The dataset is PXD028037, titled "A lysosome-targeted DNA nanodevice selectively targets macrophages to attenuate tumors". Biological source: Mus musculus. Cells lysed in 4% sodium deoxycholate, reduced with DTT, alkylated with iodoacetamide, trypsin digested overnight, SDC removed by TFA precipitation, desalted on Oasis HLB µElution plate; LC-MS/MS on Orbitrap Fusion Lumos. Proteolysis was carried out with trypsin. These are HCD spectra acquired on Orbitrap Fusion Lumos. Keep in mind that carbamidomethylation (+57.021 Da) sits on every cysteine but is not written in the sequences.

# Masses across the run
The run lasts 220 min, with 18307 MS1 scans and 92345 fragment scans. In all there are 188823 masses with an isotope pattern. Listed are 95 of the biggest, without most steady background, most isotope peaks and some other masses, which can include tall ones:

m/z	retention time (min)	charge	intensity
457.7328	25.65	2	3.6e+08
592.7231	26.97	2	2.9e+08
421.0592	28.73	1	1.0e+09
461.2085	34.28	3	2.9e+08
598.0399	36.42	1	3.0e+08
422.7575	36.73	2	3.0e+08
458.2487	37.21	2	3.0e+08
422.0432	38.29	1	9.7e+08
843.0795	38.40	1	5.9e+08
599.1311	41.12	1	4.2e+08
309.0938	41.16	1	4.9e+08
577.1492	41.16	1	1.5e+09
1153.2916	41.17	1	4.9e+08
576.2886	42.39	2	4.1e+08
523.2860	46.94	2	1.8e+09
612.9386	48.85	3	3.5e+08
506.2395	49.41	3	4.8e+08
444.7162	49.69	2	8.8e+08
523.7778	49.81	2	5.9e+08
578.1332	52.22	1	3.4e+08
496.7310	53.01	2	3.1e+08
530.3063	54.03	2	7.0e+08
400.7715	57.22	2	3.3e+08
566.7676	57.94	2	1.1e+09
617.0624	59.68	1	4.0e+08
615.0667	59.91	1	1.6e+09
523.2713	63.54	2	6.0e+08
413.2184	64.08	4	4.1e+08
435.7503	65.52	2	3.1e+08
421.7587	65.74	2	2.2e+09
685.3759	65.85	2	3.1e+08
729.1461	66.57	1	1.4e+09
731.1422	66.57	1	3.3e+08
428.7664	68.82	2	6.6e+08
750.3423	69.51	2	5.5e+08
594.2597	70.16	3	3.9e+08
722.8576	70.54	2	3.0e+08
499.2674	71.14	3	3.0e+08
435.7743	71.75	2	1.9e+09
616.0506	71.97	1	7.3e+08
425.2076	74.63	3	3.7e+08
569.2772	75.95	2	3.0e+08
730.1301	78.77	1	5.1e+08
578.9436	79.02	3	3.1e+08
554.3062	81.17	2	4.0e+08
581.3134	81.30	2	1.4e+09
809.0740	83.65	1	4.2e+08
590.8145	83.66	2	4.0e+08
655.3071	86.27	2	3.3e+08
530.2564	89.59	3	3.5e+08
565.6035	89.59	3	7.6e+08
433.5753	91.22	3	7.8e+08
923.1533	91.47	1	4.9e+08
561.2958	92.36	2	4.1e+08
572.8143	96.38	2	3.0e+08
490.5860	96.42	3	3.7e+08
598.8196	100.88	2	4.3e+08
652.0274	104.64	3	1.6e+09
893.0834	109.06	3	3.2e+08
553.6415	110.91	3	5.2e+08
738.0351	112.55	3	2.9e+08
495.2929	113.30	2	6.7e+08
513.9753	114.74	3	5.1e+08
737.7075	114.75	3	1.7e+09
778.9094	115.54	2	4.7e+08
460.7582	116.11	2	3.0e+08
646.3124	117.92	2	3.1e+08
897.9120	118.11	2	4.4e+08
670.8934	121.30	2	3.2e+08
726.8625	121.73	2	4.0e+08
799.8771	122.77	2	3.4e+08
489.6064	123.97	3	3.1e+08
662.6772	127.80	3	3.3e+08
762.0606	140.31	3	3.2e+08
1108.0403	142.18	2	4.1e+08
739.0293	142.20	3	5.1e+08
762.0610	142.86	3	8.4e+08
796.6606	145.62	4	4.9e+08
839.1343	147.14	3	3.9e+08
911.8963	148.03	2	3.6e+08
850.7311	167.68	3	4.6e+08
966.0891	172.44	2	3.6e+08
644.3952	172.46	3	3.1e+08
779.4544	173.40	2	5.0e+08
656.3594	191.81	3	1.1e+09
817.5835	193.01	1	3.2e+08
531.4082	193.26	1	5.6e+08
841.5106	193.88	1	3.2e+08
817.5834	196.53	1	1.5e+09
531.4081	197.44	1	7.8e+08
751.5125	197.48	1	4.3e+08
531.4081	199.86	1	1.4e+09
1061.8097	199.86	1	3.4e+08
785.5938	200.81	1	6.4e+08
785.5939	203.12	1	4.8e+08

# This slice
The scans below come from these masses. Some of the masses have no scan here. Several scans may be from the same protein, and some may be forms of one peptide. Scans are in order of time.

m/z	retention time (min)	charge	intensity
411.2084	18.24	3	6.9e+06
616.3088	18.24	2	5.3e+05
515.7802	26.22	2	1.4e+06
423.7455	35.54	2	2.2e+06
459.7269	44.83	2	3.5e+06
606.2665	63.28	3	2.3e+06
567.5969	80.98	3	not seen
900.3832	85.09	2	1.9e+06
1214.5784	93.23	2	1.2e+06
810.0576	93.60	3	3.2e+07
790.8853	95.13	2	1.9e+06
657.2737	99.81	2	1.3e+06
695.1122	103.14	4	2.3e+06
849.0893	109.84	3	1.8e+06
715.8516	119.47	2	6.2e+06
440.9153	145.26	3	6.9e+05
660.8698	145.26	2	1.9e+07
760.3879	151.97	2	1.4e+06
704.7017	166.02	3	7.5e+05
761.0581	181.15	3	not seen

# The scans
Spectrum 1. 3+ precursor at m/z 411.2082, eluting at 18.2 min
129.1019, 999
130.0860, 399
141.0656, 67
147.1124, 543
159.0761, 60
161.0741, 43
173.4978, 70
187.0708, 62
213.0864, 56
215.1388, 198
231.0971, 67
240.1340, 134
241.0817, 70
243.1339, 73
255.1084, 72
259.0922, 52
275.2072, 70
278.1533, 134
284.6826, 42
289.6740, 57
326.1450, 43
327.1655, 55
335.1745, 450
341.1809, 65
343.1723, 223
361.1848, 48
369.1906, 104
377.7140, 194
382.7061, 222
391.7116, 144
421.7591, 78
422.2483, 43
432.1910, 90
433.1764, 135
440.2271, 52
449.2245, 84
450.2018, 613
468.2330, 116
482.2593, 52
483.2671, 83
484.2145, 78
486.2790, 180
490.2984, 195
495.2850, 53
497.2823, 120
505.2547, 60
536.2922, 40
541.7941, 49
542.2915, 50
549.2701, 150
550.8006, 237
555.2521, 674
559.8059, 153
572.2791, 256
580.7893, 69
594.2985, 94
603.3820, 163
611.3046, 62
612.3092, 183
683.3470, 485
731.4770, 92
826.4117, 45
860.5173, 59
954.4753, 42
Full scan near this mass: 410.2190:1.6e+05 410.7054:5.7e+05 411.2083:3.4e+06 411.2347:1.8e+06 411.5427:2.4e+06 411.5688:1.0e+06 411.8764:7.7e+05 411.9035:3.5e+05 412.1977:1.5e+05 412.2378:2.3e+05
Peak assignments: 129.10 y1-H2O, 130.09 y1-NH3, 147.11 y1, 159.08 a2, 187.07 b2, 213.09 internal PD, 278.15 y2, 326.15 b3-NH3, 335.17 y3, 341.18 internal PDK, 343.17 b3, 369.19 internal DRP, 382.71 b7-H2O²⁺, 391.71 b7²⁺, 432.19 y4-H2O, 433.18 y4-NH3, 440.23 b4, 449.22 b8²⁺, 450.20 y4, 484.21 internal DRPD, 497.28 internal RPDK, 549.27 y5, 555.25 b5, 572.28 y10-NH3²⁺, 580.79 y10²⁺, 683.35 b6
Possible sequences: {"ADRPDKVN(+0.98)GMK": "almost certain"}
Source protein: Receptor-type tyrosine-protein phosphatase C (Ptprc, P06800)

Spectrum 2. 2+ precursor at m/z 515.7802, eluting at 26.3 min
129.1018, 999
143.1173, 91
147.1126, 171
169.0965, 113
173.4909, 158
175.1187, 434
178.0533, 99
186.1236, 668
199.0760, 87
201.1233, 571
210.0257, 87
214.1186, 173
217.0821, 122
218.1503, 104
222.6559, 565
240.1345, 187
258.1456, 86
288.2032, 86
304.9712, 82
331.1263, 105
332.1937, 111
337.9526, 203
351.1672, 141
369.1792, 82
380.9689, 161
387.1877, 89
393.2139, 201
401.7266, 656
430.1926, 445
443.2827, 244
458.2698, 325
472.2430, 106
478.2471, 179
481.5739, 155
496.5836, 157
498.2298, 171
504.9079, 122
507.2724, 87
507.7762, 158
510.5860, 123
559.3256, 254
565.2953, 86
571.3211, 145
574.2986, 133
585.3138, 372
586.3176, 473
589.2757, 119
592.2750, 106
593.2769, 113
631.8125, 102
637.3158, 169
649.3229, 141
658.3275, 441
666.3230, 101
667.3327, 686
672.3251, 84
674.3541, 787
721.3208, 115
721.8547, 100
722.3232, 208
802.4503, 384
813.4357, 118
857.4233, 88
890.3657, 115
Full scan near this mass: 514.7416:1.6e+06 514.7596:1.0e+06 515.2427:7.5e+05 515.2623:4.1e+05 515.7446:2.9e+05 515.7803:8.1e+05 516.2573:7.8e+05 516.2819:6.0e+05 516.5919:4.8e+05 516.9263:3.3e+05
Peak assignments: 129.10 y1-H2O, 147.11 y1, 201.12 a2, 218.15 y2, 332.19 y3, 393.21 y7-NH3²⁺, 401.73 y7²⁺, 458.27 y8²⁺, 472.24 b4, 507.27 precursor-NH3²⁺, 559.33 y5, 571.32 b5, 674.35 y6, 802.45 y7
Possible sequences: {"DLKDVQNAK": "almost certain"}
Source protein: Receptor-type tyrosine-protein phosphatase C (Ptprc, P06800)

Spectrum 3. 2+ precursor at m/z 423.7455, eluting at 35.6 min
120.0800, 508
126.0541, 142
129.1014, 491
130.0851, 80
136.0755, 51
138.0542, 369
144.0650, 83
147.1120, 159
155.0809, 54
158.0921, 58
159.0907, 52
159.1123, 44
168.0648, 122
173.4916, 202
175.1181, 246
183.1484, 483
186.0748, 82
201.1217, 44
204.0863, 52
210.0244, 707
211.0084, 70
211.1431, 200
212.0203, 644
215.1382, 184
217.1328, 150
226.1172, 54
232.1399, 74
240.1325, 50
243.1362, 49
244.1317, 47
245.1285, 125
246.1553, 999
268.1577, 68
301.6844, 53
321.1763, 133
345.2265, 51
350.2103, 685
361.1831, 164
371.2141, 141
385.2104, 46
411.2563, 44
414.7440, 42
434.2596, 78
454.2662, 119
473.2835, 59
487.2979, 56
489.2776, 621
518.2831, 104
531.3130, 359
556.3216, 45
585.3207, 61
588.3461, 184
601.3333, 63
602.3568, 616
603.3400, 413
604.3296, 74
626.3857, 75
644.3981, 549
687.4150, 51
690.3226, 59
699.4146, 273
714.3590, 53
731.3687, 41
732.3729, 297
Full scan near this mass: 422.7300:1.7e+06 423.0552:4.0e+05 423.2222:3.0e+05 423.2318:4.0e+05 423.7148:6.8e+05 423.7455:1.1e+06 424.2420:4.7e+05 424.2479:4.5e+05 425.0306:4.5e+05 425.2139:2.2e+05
Peak assignments: 120.08 imm. F, 158.09 y1-NH3, 175.12 y1, 217.13 a2, 245.13 b2, 246.16 y2, 301.68 y5²⁺, 350.21 y6²⁺, 361.18 y3, 414.74 precursor-H2O²⁺, 454.27 internal PIKD, 489.28 y4, 601.33 b5, 602.36 y5, 699.41 y6
Possible sequences: {"FPIKDAR": "almost certain"}
Source protein: Receptor-type tyrosine-protein phosphatase C (Ptprc, P06800)

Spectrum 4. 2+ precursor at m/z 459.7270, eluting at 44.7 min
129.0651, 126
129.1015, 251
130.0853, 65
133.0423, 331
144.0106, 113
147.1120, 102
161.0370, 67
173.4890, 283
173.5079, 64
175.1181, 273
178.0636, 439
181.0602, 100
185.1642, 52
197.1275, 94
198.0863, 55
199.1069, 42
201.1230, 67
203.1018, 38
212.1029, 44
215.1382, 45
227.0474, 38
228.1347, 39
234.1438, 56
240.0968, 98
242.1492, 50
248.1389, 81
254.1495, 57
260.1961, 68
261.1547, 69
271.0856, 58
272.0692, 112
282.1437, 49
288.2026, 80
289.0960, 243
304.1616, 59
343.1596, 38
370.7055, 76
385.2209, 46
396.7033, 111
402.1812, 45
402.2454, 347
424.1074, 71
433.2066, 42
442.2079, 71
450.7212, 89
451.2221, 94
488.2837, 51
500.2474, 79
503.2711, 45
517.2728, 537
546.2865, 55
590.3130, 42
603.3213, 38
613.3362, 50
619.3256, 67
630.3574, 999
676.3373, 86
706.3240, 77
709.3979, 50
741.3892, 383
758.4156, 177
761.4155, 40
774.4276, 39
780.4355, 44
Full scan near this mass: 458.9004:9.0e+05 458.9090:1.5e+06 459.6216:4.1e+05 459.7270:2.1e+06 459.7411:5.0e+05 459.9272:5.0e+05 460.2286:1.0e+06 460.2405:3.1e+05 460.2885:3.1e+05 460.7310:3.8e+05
Peak assignments: 133.04 a1, 175.12 y1, 228.13 internal NL, 242.15 internal QL, 271.09 b2-H2O, 272.07 b2-NH3, 288.20 y2, 289.10 b2, 343.16 internal LDN, 370.71 y6-H2O²⁺, 385.22 y3-NH3, 402.18 b3, 402.25 y3, 450.72 precursor-H2O²⁺, 451.22 precursor-H2O²⁺ 13C, 500.25 y4-NH3, 517.27 y4, 613.34 y5-NH3, 630.36 y5, 741.39 y6-NH3, 758.42 y6
Possible sequences: {"CQLDNLR": "almost certain"}
Source protein: Receptor-type tyrosine-protein phosphatase C (Ptprc, P06800)

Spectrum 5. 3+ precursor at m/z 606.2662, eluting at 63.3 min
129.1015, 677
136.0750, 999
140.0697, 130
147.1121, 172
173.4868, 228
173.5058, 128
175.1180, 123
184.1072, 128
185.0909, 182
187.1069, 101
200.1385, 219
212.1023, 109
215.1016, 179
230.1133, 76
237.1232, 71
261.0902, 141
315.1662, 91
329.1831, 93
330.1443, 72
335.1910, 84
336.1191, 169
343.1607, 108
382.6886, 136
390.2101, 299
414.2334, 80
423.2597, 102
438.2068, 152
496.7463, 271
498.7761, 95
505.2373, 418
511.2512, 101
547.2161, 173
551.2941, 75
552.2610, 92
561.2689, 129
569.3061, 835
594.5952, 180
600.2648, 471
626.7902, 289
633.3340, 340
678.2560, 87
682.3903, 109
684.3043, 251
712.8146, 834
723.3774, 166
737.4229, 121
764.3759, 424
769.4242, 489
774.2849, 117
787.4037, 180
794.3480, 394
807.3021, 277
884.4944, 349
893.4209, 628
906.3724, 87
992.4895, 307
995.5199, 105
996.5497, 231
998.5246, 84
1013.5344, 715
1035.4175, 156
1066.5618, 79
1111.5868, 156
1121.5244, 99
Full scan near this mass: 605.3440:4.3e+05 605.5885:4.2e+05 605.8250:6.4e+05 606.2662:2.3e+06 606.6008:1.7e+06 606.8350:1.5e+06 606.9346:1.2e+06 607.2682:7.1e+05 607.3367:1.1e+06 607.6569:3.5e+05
Peak assignments: 136.08 imm. Y, 175.12 y1, 212.10 b2-H2O, 230.11 b2, 261.09 internal ME, 336.12 internal YGD, 382.69 y6²⁺, 390.21 y3, 438.21 y7-H2O²⁺, 496.75 y8²⁺, 505.24 y4, 547.22 b5-H2O, 552.26 y9-H2O²⁺, 561.27 y9²⁺, 600.26 precursor-H2O³⁺, 626.79 y10²⁺, 633.33 y5, 678.26 b6-H2O, 684.30 y11²⁺, 712.81 y12²⁺, 764.38 y6, 794.35 y13²⁺, 807.30 b7-H2O, 893.42 y7, 906.37 b8-H2O, 992.49 y8, 1035.42 b9-H2O, 1121.52 y9
Possible sequences: {"QTYGDMEVEMKDTNR": "almost certain"}
Source protein: Receptor-type tyrosine-protein phosphatase C (Ptprc, P06800)
Further peaks fit a co-eluting peptide: AKEFTNVYIK (2+, m/z 606.84): 147.11 y1, 200.14 b2, 329.18 b3, 423.26 y3, 737.42 y6, 884.49 y7, 1013.53 y8, 1066.56 b9

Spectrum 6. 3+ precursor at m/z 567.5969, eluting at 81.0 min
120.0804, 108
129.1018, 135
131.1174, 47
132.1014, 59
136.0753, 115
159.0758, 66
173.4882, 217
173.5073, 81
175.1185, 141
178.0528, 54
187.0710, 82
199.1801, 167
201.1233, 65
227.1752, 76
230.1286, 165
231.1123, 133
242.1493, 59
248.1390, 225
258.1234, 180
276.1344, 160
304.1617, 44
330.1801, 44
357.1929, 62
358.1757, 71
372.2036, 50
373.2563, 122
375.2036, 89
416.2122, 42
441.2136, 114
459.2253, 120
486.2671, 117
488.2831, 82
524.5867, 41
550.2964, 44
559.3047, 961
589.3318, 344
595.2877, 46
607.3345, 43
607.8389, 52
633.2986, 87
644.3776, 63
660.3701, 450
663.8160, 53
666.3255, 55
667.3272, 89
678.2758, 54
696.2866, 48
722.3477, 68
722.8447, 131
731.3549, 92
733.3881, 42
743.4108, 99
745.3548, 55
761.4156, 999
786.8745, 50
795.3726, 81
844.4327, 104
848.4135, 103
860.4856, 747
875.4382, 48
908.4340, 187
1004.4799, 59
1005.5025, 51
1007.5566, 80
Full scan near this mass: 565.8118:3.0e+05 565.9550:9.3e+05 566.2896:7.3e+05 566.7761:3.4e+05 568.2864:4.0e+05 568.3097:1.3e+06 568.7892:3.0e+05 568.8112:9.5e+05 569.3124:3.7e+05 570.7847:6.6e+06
Peak assignments: 136.08 imm. Y, 175.12 y1, 595.29 y4, 666.33 y5, 678.28 b7-H2O, 696.29 b7, 795.37 y6, 908.43 y7, 1005.50 y8
Possible sequences: {"DPPSDPSPLEAEYQR": "highly likely"}
Source protein: Receptor-type tyrosine-protein phosphatase C (Ptprc, P06800)
Further peaks fit a co-eluting peptide: QFVTATDVVR (2+, m/z 568.31): 276.13 b2, 373.26 y3, 375.20 b3, 488.28 y4, 589.33 y5, 660.37 y6, 761.42 y7, 860.49 y8, 1007.56 y9

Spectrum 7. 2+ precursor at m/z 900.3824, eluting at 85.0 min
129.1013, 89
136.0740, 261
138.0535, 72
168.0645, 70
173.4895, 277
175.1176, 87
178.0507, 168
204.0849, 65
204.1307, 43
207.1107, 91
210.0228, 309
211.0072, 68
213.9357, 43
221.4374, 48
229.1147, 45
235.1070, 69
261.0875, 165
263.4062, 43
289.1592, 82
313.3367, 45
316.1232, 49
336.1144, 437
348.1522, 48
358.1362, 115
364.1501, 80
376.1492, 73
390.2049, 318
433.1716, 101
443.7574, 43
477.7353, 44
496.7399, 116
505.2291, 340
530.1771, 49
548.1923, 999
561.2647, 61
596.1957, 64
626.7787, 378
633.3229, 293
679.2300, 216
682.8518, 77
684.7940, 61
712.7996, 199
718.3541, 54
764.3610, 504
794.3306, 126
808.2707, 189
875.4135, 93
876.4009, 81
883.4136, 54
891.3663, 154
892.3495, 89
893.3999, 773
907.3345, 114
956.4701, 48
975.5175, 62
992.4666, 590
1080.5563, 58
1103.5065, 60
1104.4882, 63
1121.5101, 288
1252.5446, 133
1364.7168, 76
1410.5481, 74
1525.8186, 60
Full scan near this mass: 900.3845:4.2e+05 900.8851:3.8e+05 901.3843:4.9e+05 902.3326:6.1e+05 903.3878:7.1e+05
Relative to scan 5, the neutral mass is about 17.03 Da lighter. Shared peaks include scan 5's y5, y6, y8²⁺, y9, y9²⁺, y10²⁺, y12²⁺ and y13²⁺.
Peak assignments: 136.07 imm. Y, 175.12 y1, 229.11 internal EV, 261.09 internal ME, 289.16 y2, 336.11 internal YGD, 348.15 a3, 358.14 b3-H2O, 376.15 b3, 390.20 y3, 433.17 b4, 496.74 y8²⁺, 505.23 y4, 530.18 b5-H2O, 548.19 b5, 561.26 y9²⁺, 626.78 y10²⁺, 633.32 y5, 679.23 b6, 712.80 y12²⁺, 764.36 y6, 794.33 y13²⁺, 808.27 b7, 891.37 precursor-H2O²⁺, 893.40 y7, 907.33 b8, 992.47 y8, 1103.51 y9-H2O, 1104.49 y9-NH3, 1121.51 y9, 1252.54 y10, 1410.55 b12
Possible sequences: {"(-17.03)-QTYGDMEVEMKDTNR": "almost certain"}
Source protein: Receptor-type tyrosine-protein phosphatase C (Ptprc, P06800)

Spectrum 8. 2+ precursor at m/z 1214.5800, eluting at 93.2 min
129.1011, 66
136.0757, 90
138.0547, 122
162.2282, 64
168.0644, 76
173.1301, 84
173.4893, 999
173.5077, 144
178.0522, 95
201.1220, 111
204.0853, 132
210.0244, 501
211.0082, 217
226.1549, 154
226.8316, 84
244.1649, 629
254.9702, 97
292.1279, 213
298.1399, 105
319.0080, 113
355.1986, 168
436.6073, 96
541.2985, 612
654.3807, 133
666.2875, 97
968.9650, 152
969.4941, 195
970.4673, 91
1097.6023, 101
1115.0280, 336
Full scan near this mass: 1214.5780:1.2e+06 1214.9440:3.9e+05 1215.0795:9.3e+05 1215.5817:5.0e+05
Peak assignments: 129.10 y1-H2O, 136.08 imm. Y, 173.13 a2, 201.12 b2, 226.15 y2-H2O, 244.16 y2, 298.14 internal PAE, 355.20 y3-H2O, 541.30 y5, 654.38 y6, 968.97 y16²⁺, 969.49 y9, 1097.60 y10
Possible sequences: {"TVYQYQCTTWKGEELPAEPK": "highly likely"}
Source protein: Receptor-type tyrosine-protein phosphatase C (Ptprc, P06800)

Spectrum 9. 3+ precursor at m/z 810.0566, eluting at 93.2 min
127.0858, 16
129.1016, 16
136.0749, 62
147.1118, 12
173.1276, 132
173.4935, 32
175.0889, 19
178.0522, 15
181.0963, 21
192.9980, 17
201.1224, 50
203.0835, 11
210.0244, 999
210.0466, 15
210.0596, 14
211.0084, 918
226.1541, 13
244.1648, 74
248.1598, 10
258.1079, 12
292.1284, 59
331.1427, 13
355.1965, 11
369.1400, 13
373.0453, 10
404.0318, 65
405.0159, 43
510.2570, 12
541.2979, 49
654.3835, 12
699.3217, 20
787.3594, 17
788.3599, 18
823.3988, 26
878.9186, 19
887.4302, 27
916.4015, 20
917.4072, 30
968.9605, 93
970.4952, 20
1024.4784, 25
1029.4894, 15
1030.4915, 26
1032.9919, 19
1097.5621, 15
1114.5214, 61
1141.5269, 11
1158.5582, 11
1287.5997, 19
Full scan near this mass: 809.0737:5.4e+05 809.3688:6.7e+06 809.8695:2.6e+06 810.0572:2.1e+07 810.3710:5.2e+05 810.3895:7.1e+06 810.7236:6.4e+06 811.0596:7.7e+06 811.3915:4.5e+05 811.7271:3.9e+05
Same neutral mass as scan 8, in a different charge state and at about the same time. Shared peaks include that scan's b2, y2, y5, y6 and y16²⁺.
Peak assignments: 129.10 y1-H2O, 136.07 imm. Y, 147.11 y1, 173.13 a2, 201.12 b2, 226.15 y2-H2O, 244.16 y2, 355.20 y3-H2O, 541.30 y5, 654.38 y6, 823.40 y14²⁺, 878.92 y15-NH3²⁺, 887.43 y15²⁺, 968.96 y16²⁺, 1024.48 y17-NH3²⁺, 1032.99 y17²⁺, 1114.52 y18²⁺, 1141.53 b19²⁺
Possible sequences: {"TVYQYQCTTWKGEELPAEPK": "almost certain"}
Source protein: Receptor-type tyrosine-protein phosphatase C (Ptprc, P06800)

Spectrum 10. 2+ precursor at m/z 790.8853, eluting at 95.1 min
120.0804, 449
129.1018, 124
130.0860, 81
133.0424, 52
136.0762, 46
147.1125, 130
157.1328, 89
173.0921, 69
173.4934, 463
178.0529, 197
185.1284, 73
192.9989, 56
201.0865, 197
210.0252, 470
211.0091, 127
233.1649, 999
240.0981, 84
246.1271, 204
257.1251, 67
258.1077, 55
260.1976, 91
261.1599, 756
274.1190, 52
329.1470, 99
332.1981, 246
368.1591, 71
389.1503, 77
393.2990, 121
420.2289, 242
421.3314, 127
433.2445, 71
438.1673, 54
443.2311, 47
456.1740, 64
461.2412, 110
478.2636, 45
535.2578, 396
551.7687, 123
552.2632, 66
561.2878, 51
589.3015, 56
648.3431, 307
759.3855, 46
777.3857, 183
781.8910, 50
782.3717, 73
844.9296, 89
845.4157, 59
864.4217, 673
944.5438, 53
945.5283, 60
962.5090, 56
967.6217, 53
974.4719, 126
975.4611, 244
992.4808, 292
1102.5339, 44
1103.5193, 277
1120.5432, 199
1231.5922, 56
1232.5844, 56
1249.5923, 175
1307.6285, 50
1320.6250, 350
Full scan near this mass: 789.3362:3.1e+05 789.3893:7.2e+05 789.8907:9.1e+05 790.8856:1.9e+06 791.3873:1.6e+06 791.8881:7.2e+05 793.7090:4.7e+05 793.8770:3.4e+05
Peak assignments: 120.08 imm. F, 129.10 y1-H2O, 130.09 y1-NH3, 133.04 imm. C(cam), 147.11 y1, 157.13 internal LA-CO, 173.09 internal AE-CO, 185.13 internal LA, 201.09 internal AE, 233.16 a2, 240.10 internal EQ-H2O, 257.13 internal QQ, 258.11 internal EQ, 260.20 y2, 261.16 b2, 329.15 internal AEQ, 332.20 b3, 389.15 internal IDC, 420.23 y3, 433.24 a4, 443.23 b4-H2O, 461.24 b4, 535.26 y4, 551.77 y9-H2O²⁺, 552.26 y9-NH3²⁺, 589.30 b5, 648.34 y5, 759.39 y6-H2O, 777.39 y6, 781.89 precursor-H2O²⁺, 782.37 precursor-NH3²⁺, 864.42 y7, 974.47 y8-H2O, 975.46 y8-NH3, 992.48 y8, 1102.53 y9-H2O, 1103.52 y9-NH3, 1120.54 y9, 1231.59 y10-H2O, 1249.59 y10, 1320.63 y11
Possible sequences: {"FLAEQQSEIDCLK": "almost certain"}
Source protein: Nucleoprotein TPR (Tpr, F6ZDS4)

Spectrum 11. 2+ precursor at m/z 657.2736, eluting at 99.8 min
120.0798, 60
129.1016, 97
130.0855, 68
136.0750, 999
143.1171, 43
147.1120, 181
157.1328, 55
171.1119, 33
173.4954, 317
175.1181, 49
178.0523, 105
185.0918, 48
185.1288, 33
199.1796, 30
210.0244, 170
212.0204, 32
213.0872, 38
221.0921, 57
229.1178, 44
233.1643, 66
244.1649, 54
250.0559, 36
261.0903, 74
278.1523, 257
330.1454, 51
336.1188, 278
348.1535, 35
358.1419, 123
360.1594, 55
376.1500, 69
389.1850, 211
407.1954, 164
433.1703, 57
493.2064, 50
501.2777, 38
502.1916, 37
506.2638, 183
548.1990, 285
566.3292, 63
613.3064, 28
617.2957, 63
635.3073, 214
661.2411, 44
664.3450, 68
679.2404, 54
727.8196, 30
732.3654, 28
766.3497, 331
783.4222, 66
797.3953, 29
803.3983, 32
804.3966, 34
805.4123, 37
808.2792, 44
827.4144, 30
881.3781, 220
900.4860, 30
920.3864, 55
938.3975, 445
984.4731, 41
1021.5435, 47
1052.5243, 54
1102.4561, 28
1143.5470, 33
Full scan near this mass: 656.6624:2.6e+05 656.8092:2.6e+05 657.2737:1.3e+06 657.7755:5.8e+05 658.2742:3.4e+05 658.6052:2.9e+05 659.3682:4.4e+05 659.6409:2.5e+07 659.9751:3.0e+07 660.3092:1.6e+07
Against scan 7, this peptide measures about 486.22 Da lighter. Shared peaks include scan 7's b3, b4, b5, b6 and b7. Shifted by that mass: scan 7's y9 to 635.31 (y5 here).
Peak assignments: 129.10 y1-H2O, 130.09 y1-NH3, 136.08 imm. Y, 147.11 y1, 185.09 a2, 213.09 b2, 221.09 internal YG, 229.12 internal EV, 261.09 internal ME, 278.15 y2, 336.12 internal YGD, 348.15 a3, 358.14 b3-H2O, 360.16 internal MEV, 376.15 b3, 389.19 y3-H2O, 407.20 y3, 433.17 b4, 506.26 y4, 548.20 b5, 617.30 y5-H2O, 635.31 y5, 679.24 b6, 766.35 y6, 808.28 b7, 881.38 y7, 920.39 y8-H2O, 938.40 y8
Possible sequences: {"(-17.03)-QTYGDMEVEMK": "almost certain"}
Source protein: Receptor-type tyrosine-protein phosphatase C (Ptprc, P06800)

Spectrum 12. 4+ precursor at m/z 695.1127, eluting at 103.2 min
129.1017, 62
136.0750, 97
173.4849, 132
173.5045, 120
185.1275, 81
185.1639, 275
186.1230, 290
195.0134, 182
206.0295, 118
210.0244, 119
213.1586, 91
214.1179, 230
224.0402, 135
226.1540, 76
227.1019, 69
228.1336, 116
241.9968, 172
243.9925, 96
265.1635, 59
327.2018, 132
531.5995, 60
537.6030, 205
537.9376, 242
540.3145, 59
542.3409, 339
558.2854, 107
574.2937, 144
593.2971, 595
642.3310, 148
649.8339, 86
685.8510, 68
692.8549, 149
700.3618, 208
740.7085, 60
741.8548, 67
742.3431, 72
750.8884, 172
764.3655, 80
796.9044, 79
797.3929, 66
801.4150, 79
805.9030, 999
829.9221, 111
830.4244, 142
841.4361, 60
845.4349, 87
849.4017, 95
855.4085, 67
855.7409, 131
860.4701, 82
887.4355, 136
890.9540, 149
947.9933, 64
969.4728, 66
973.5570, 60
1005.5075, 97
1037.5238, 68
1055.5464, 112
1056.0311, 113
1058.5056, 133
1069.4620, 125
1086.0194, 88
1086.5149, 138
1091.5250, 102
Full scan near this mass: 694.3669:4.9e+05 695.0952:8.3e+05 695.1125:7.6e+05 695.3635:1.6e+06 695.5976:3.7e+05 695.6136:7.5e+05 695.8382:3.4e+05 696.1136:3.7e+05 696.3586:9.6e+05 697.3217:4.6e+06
Peak assignments: 129.10 y1-H2O, 186.12 a2, 214.12 b2, 327.20 b3, 537.60 y15³⁺, 537.94 y15³⁺ 13C, 540.31 b5, 542.34 y5, 642.33 y12²⁺, 692.85 y13²⁺, 796.90 y15-H2O²⁺, 797.39 y15-NH3²⁺, 805.90 y15²⁺, 860.47 b16²⁺, 890.95 y17²⁺, 1037.52 b10-NH3, 1058.51 y10
Possible sequences: {"NVINVQTDLGIPETPKPSCGDPAARK": "highly likely"}
Source protein: Receptor-type tyrosine-protein phosphatase C (Ptprc, P06800)

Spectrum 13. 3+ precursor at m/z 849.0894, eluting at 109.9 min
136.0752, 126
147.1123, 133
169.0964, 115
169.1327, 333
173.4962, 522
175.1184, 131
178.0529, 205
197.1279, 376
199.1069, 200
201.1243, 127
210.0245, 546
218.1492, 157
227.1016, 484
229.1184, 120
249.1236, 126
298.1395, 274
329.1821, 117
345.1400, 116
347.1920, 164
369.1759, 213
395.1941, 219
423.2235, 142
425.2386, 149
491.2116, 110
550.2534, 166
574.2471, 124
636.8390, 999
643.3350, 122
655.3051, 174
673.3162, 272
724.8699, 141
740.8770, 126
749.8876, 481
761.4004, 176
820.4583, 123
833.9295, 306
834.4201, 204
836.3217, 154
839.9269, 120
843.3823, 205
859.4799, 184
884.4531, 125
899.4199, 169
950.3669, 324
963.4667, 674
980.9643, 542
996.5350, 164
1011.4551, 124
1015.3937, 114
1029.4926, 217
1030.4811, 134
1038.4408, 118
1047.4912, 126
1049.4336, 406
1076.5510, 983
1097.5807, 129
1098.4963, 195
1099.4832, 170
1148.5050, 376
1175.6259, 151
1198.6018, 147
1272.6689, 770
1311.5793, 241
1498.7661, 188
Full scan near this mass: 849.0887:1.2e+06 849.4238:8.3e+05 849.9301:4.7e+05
Peak assignments: 147.11 y1, 169.10 internal PA, 169.13 internal PV-CO, 197.13 internal PV, 199.11 internal TP, 201.12 y2-NH3, 218.15 y2, 227.10 internal PE, 229.12 internal ID, 298.14 internal APE, 329.18 y3-H2O, 345.14 b4-H2O, 347.19 y3, 395.19 internal PAPE, 423.22 internal PEPV, 425.24 internal PVID, 491.21 b5, 574.25 b6-H2O, 636.84 y12²⁺, 643.34 y6-NH3, 673.32 b7-H2O, 740.88 y14-H2O²⁺, 749.89 y14²⁺, 761.40 y7, 833.93 y16²⁺, 884.45 y17²⁺, 963.47 y9, 1029.49 b11-H2O, 1030.48 b11-NH3, 1047.49 b11, 1076.55 y10, 1175.63 y11, 1272.67 y12, 1498.77 y14
Possible sequences: {"SSTSQTVSTPAPEPVIDSTEAIEAK": "almost certain"}
Source protein: Nucleoprotein TPR (Tpr, F6ZDS4)

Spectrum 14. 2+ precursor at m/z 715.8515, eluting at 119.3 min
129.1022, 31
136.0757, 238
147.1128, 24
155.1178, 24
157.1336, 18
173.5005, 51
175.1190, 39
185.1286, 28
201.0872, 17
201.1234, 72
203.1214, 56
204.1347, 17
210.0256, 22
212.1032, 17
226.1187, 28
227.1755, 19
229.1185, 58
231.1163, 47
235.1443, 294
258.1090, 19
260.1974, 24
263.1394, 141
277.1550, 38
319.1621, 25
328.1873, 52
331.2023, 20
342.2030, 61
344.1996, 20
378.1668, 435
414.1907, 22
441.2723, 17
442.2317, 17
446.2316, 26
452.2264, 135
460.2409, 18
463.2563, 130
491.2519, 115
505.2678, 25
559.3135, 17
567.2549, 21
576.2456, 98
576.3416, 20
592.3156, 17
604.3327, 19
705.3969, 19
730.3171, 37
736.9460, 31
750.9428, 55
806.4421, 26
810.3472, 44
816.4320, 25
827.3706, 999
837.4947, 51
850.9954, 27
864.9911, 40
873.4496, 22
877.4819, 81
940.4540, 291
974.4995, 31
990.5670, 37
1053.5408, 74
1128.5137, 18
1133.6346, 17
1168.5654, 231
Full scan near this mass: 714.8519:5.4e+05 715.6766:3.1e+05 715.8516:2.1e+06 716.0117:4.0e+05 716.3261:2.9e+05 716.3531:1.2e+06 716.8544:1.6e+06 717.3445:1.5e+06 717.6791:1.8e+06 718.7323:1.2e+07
Peak assignments: 136.08 imm. Y, 175.12 y1, 201.12 internal DI-CO, 227.18 internal IL, 229.12 internal DI, 235.14 a2, 263.14 b2, 328.19 internal VDI, 342.20 internal DIL, 378.17 b3, 414.19 y6²⁺, 441.27 internal VDIL, 452.23 y3, 463.26 a4, 491.25 b4, 567.25 y4, 576.34 a5, 604.33 b5, 730.32 y5, 810.35 y6-NH3, 827.37 y6, 940.45 y7, 1053.54 y8, 1168.57 y9
Possible sequences: {"YVDILPYDYNR": "almost certain"}
Source protein: Receptor-type tyrosine-protein phosphatase C (Ptprc, P06800)

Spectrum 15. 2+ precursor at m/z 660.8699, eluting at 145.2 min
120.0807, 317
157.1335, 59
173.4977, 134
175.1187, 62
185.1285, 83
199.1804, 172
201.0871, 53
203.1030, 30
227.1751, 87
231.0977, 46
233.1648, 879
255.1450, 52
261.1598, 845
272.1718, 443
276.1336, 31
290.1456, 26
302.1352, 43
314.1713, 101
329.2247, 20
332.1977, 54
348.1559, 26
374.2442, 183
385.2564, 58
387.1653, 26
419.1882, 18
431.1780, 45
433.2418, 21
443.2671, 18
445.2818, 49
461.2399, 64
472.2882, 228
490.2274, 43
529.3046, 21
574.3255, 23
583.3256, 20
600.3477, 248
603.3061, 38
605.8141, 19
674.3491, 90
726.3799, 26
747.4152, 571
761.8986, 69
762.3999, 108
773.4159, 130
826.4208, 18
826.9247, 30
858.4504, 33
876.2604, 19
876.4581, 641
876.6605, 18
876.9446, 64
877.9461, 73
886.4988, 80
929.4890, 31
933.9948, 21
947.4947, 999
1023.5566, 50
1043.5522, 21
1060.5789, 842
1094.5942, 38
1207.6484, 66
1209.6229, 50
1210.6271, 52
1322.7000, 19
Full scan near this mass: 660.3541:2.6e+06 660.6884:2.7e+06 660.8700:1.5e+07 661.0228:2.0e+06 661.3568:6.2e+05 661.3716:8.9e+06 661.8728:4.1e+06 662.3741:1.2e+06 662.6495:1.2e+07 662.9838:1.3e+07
Peak assignments: 120.08 imm. F, 157.13 internal LA-CO, 175.12 y1, 185.13 internal LA, 201.09 internal AE, 233.16 a2, 255.15 y2-NH3, 261.16 b2, 272.17 y2, 276.13 internal FQ, 314.17 internal LAE, 332.20 internal FLA, 348.16 internal AEF, 374.24 b3, 385.26 y3, 445.28 b4, 461.24 internal FLAE, 472.29 y4, 574.33 b5, 583.33 y5-NH3, 600.35 y5, 747.42 y6, 858.45 y7-H2O, 876.46 y7, 929.49 y8-H2O, 947.49 y8, 1043.55 y9-NH3, 1060.58 y9, 1207.65 y10
Possible sequences: {"LFLAEFQSIPR": "almost certain"}
Source protein: Receptor-type tyrosine-protein phosphatase C (Ptprc, P06800)
Further peaks fit a co-eluting peptide: ILTEAEIDAHLVALAERD (3+, m/z 660.35): 227.18 b2, 290.15 y2, 419.19 y3, 490.23 y4, 603.31 y5, 674.35 y6, 773.42 y7, 886.50 y8, 1023.56 y9, 1094.59 y10, 1209.62 y11, 1322.70 y12

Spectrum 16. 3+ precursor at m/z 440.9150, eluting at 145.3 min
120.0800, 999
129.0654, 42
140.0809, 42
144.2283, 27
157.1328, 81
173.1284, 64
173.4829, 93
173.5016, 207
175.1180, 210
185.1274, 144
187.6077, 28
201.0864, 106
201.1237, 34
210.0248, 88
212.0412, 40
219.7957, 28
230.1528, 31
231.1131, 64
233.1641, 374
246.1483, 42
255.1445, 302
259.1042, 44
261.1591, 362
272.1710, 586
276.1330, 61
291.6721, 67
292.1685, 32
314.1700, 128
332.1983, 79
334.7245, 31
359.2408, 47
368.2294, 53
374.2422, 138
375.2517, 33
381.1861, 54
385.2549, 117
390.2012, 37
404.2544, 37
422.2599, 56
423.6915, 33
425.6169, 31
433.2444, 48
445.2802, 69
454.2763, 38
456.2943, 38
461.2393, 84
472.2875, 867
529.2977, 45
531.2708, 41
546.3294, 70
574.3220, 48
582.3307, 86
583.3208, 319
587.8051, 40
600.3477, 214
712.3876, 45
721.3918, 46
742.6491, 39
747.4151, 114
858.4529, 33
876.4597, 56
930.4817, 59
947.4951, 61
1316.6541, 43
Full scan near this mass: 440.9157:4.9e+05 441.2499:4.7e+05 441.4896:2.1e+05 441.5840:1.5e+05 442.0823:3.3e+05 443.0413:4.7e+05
Same neutral mass as scan 15, at another charge and at about the same time. Shared peaks include that scan's y1, y2, y3, y4, y5, y6, y7 and y8.
Peak assignments: 120.08 imm. F, 157.13 internal LA-CO, 173.13 internal SI-CO, 175.12 y1, 185.13 internal LA, 201.09 internal AE, 201.12 internal SI, 233.16 a2, 255.14 y2-NH3, 261.16 b2, 272.17 y2, 276.13 internal FQ, 291.67 y5-H2O²⁺, 314.17 internal LAE, 332.20 internal FLA, 368.23 y3-NH3, 374.24 b3, 385.25 y3, 445.28 b4, 454.28 y4-H2O, 461.24 internal FLAE, 472.29 y4, 546.33 a5, 574.32 b5, 582.33 y5-H2O, 583.32 y5-NH3, 600.35 y5, 721.39 b6, 747.42 y6, 858.45 y7-H2O, 876.46 y7, 947.50 y8
Possible sequences: {"LFLAEFQSIPR": "almost certain"}
Source protein: Receptor-type tyrosine-protein phosphatase C (Ptprc, P06800)

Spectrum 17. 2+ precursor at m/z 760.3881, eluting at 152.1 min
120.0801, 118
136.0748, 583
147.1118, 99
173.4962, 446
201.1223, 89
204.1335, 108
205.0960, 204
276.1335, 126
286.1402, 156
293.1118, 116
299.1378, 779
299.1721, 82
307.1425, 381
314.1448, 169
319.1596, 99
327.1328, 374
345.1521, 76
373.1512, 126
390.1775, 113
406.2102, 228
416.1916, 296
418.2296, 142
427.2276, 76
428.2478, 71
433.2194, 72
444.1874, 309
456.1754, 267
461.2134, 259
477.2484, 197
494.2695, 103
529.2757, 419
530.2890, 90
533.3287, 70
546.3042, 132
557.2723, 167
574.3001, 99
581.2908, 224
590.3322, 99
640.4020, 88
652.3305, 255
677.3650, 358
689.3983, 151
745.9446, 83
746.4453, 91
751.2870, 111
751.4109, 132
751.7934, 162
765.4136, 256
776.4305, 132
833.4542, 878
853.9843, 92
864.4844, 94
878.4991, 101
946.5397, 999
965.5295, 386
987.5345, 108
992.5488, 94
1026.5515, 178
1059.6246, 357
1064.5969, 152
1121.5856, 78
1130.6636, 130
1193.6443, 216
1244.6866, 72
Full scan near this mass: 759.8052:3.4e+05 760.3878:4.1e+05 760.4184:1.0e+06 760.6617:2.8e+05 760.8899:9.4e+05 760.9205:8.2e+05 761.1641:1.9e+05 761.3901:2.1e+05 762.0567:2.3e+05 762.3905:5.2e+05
Peak assignments: 136.07 imm. Y, 147.11 y1, 204.13 y2, 299.14 a2, 319.16 y3, 327.13 b2, 418.23 y4, 456.18 b3, 581.29 y5, 652.33 y6, 765.41 y7, 878.50 y8, 965.53 y9, 1064.60 y10, 1193.64 y11
Possible sequences: {"YYEVSLLAYVN(+0.98)GK": "almost certain"}
Source protein: Receptor-type tyrosine-protein phosphatase C (Ptprc, P06800)

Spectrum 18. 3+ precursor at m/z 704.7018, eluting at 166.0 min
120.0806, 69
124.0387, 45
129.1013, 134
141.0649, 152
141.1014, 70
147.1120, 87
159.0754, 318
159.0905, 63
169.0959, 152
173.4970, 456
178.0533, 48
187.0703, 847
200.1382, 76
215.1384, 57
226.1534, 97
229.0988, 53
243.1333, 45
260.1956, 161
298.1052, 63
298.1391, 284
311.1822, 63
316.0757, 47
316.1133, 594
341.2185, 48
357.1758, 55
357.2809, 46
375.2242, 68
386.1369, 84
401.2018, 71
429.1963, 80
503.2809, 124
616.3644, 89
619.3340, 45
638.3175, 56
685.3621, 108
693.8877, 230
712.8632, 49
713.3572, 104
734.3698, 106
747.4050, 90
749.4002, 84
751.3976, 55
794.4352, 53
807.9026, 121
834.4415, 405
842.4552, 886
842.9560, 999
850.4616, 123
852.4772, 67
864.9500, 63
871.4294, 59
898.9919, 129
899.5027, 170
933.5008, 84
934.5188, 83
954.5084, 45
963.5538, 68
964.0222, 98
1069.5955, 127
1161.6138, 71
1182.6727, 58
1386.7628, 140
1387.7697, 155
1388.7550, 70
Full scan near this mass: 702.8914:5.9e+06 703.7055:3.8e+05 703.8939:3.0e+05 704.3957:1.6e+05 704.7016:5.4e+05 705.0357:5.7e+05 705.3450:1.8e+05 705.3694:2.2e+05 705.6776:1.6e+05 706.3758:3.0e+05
Peak assignments: 129.10 y1-H2O, 141.10 internal PA-CO, 147.11 y1, 159.08 a2, 169.10 internal PA, 187.07 b2, 215.14 internal EL-CO, 226.15 internal PK, 243.13 internal EL, 260.20 y2, 298.11 b3-H2O, 298.14 internal PAE, 316.11 b3, 357.18 internal IQD, 375.22 y3, 401.20 a4, 429.20 b4, 503.28 y4, 616.36 y5, 693.89 y12²⁺, 747.41 y6, 749.40 y13-H2O²⁺, 834.44 y7, 842.46 y15²⁺, 842.96 y15²⁺ 13C, 898.99 y16²⁺, 933.50 y8, 954.51 y17-H2O²⁺, 1161.61 y10, 1386.76 y12, 1387.77 y12 13C
Possible sequences: {"GEELPAEPKDLVSMIQDLK": "almost certain"}
Source protein: Receptor-type tyrosine-protein phosphatase C (Ptprc, P06800)

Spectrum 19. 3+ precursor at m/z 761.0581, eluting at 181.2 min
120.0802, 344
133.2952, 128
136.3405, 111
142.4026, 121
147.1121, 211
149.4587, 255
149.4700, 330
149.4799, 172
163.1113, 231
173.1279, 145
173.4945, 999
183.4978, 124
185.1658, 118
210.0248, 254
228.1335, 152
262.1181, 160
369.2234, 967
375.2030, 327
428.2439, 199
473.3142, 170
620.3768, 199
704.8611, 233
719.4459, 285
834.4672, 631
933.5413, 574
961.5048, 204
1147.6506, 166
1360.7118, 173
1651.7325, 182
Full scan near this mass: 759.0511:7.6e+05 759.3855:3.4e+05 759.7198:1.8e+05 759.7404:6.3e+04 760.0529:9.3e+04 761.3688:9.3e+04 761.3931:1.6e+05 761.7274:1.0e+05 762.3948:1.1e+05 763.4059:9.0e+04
Peak assignments: 120.08 imm. F, 147.11 y1, 173.13 y3²⁺, 228.13 internal NL, 262.12 b2, 375.20 b3, 473.31 y4, 620.38 y5, 719.45 y6, 834.47 y7, 933.54 y8, 1147.65 y10, 1360.71 y12-NH3
Possible sequences: {"FNLLESAETEDVVDVFQVVK": "almost certain"}
Source protein: Receptor-type tyrosine-protein phosphatase C (Ptprc, P06800)

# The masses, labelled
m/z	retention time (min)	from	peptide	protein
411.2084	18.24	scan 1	ADRPDKVN(+0.98)GMK	Ptprc
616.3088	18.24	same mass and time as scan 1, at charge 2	ADRPDKVN(+0.98)GMK	Ptprc
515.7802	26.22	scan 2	DLKDVQNAK	Ptprc
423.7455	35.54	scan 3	FPIKDAR	Ptprc
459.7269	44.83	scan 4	CQLDNLR	Ptprc
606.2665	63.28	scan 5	QTYGDMEVEMKDTNR	Ptprc
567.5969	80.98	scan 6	DPPSDPSPLEAEYQR	Ptprc
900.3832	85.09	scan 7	(-17.03)-QTYGDMEVEMKDTNR	Ptprc
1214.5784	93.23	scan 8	TVYQYQCTTWKGEELPAEPK	Ptprc
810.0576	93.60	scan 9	TVYQYQCTTWKGEELPAEPK	Ptprc
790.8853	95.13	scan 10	FLAEQQSEIDCLK	Tpr
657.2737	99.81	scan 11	(-17.03)-QTYGDMEVEMK	Ptprc
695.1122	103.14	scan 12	NVINVQTDLGIPETPKPSCGDPAARK	Ptprc
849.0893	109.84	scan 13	SSTSQTVSTPAPEPVIDSTEAIEAK	Tpr
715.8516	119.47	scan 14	YVDILPYDYNR	Ptprc
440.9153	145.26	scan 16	LFLAEFQSIPR	Ptprc
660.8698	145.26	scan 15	LFLAEFQSIPR	Ptprc
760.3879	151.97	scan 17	YYEVSLLAYVN(+0.98)GK	Ptprc
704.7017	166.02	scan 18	GEELPAEPKDLVSMIQDLK	Ptprc
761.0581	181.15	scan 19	FNLLESAETEDVVDVFQVVK	Ptprc

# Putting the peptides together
- Scans 1, 2, 3, 4, 5, 6, 7, 8, 9, 11, 12, 14, 15, 16, 17, 18 and 19: 14 peptides of Receptor-type tyrosine-protein phosphatase C (Ptprc, P06800). These scans cover residues 226-234, 339-345, 366-391, 443-455, 471-481, 641-651, 656-662, 672-682, 925-939, 1070-1084, 1105-1134 and 1171-1190 of its 1293 residues.
- Scans 10 and 13: 2 peptides of Nucleoprotein TPR (Tpr, F6ZDS4). These scans cover residues 102-114 and 719-743 of its 2431 residues.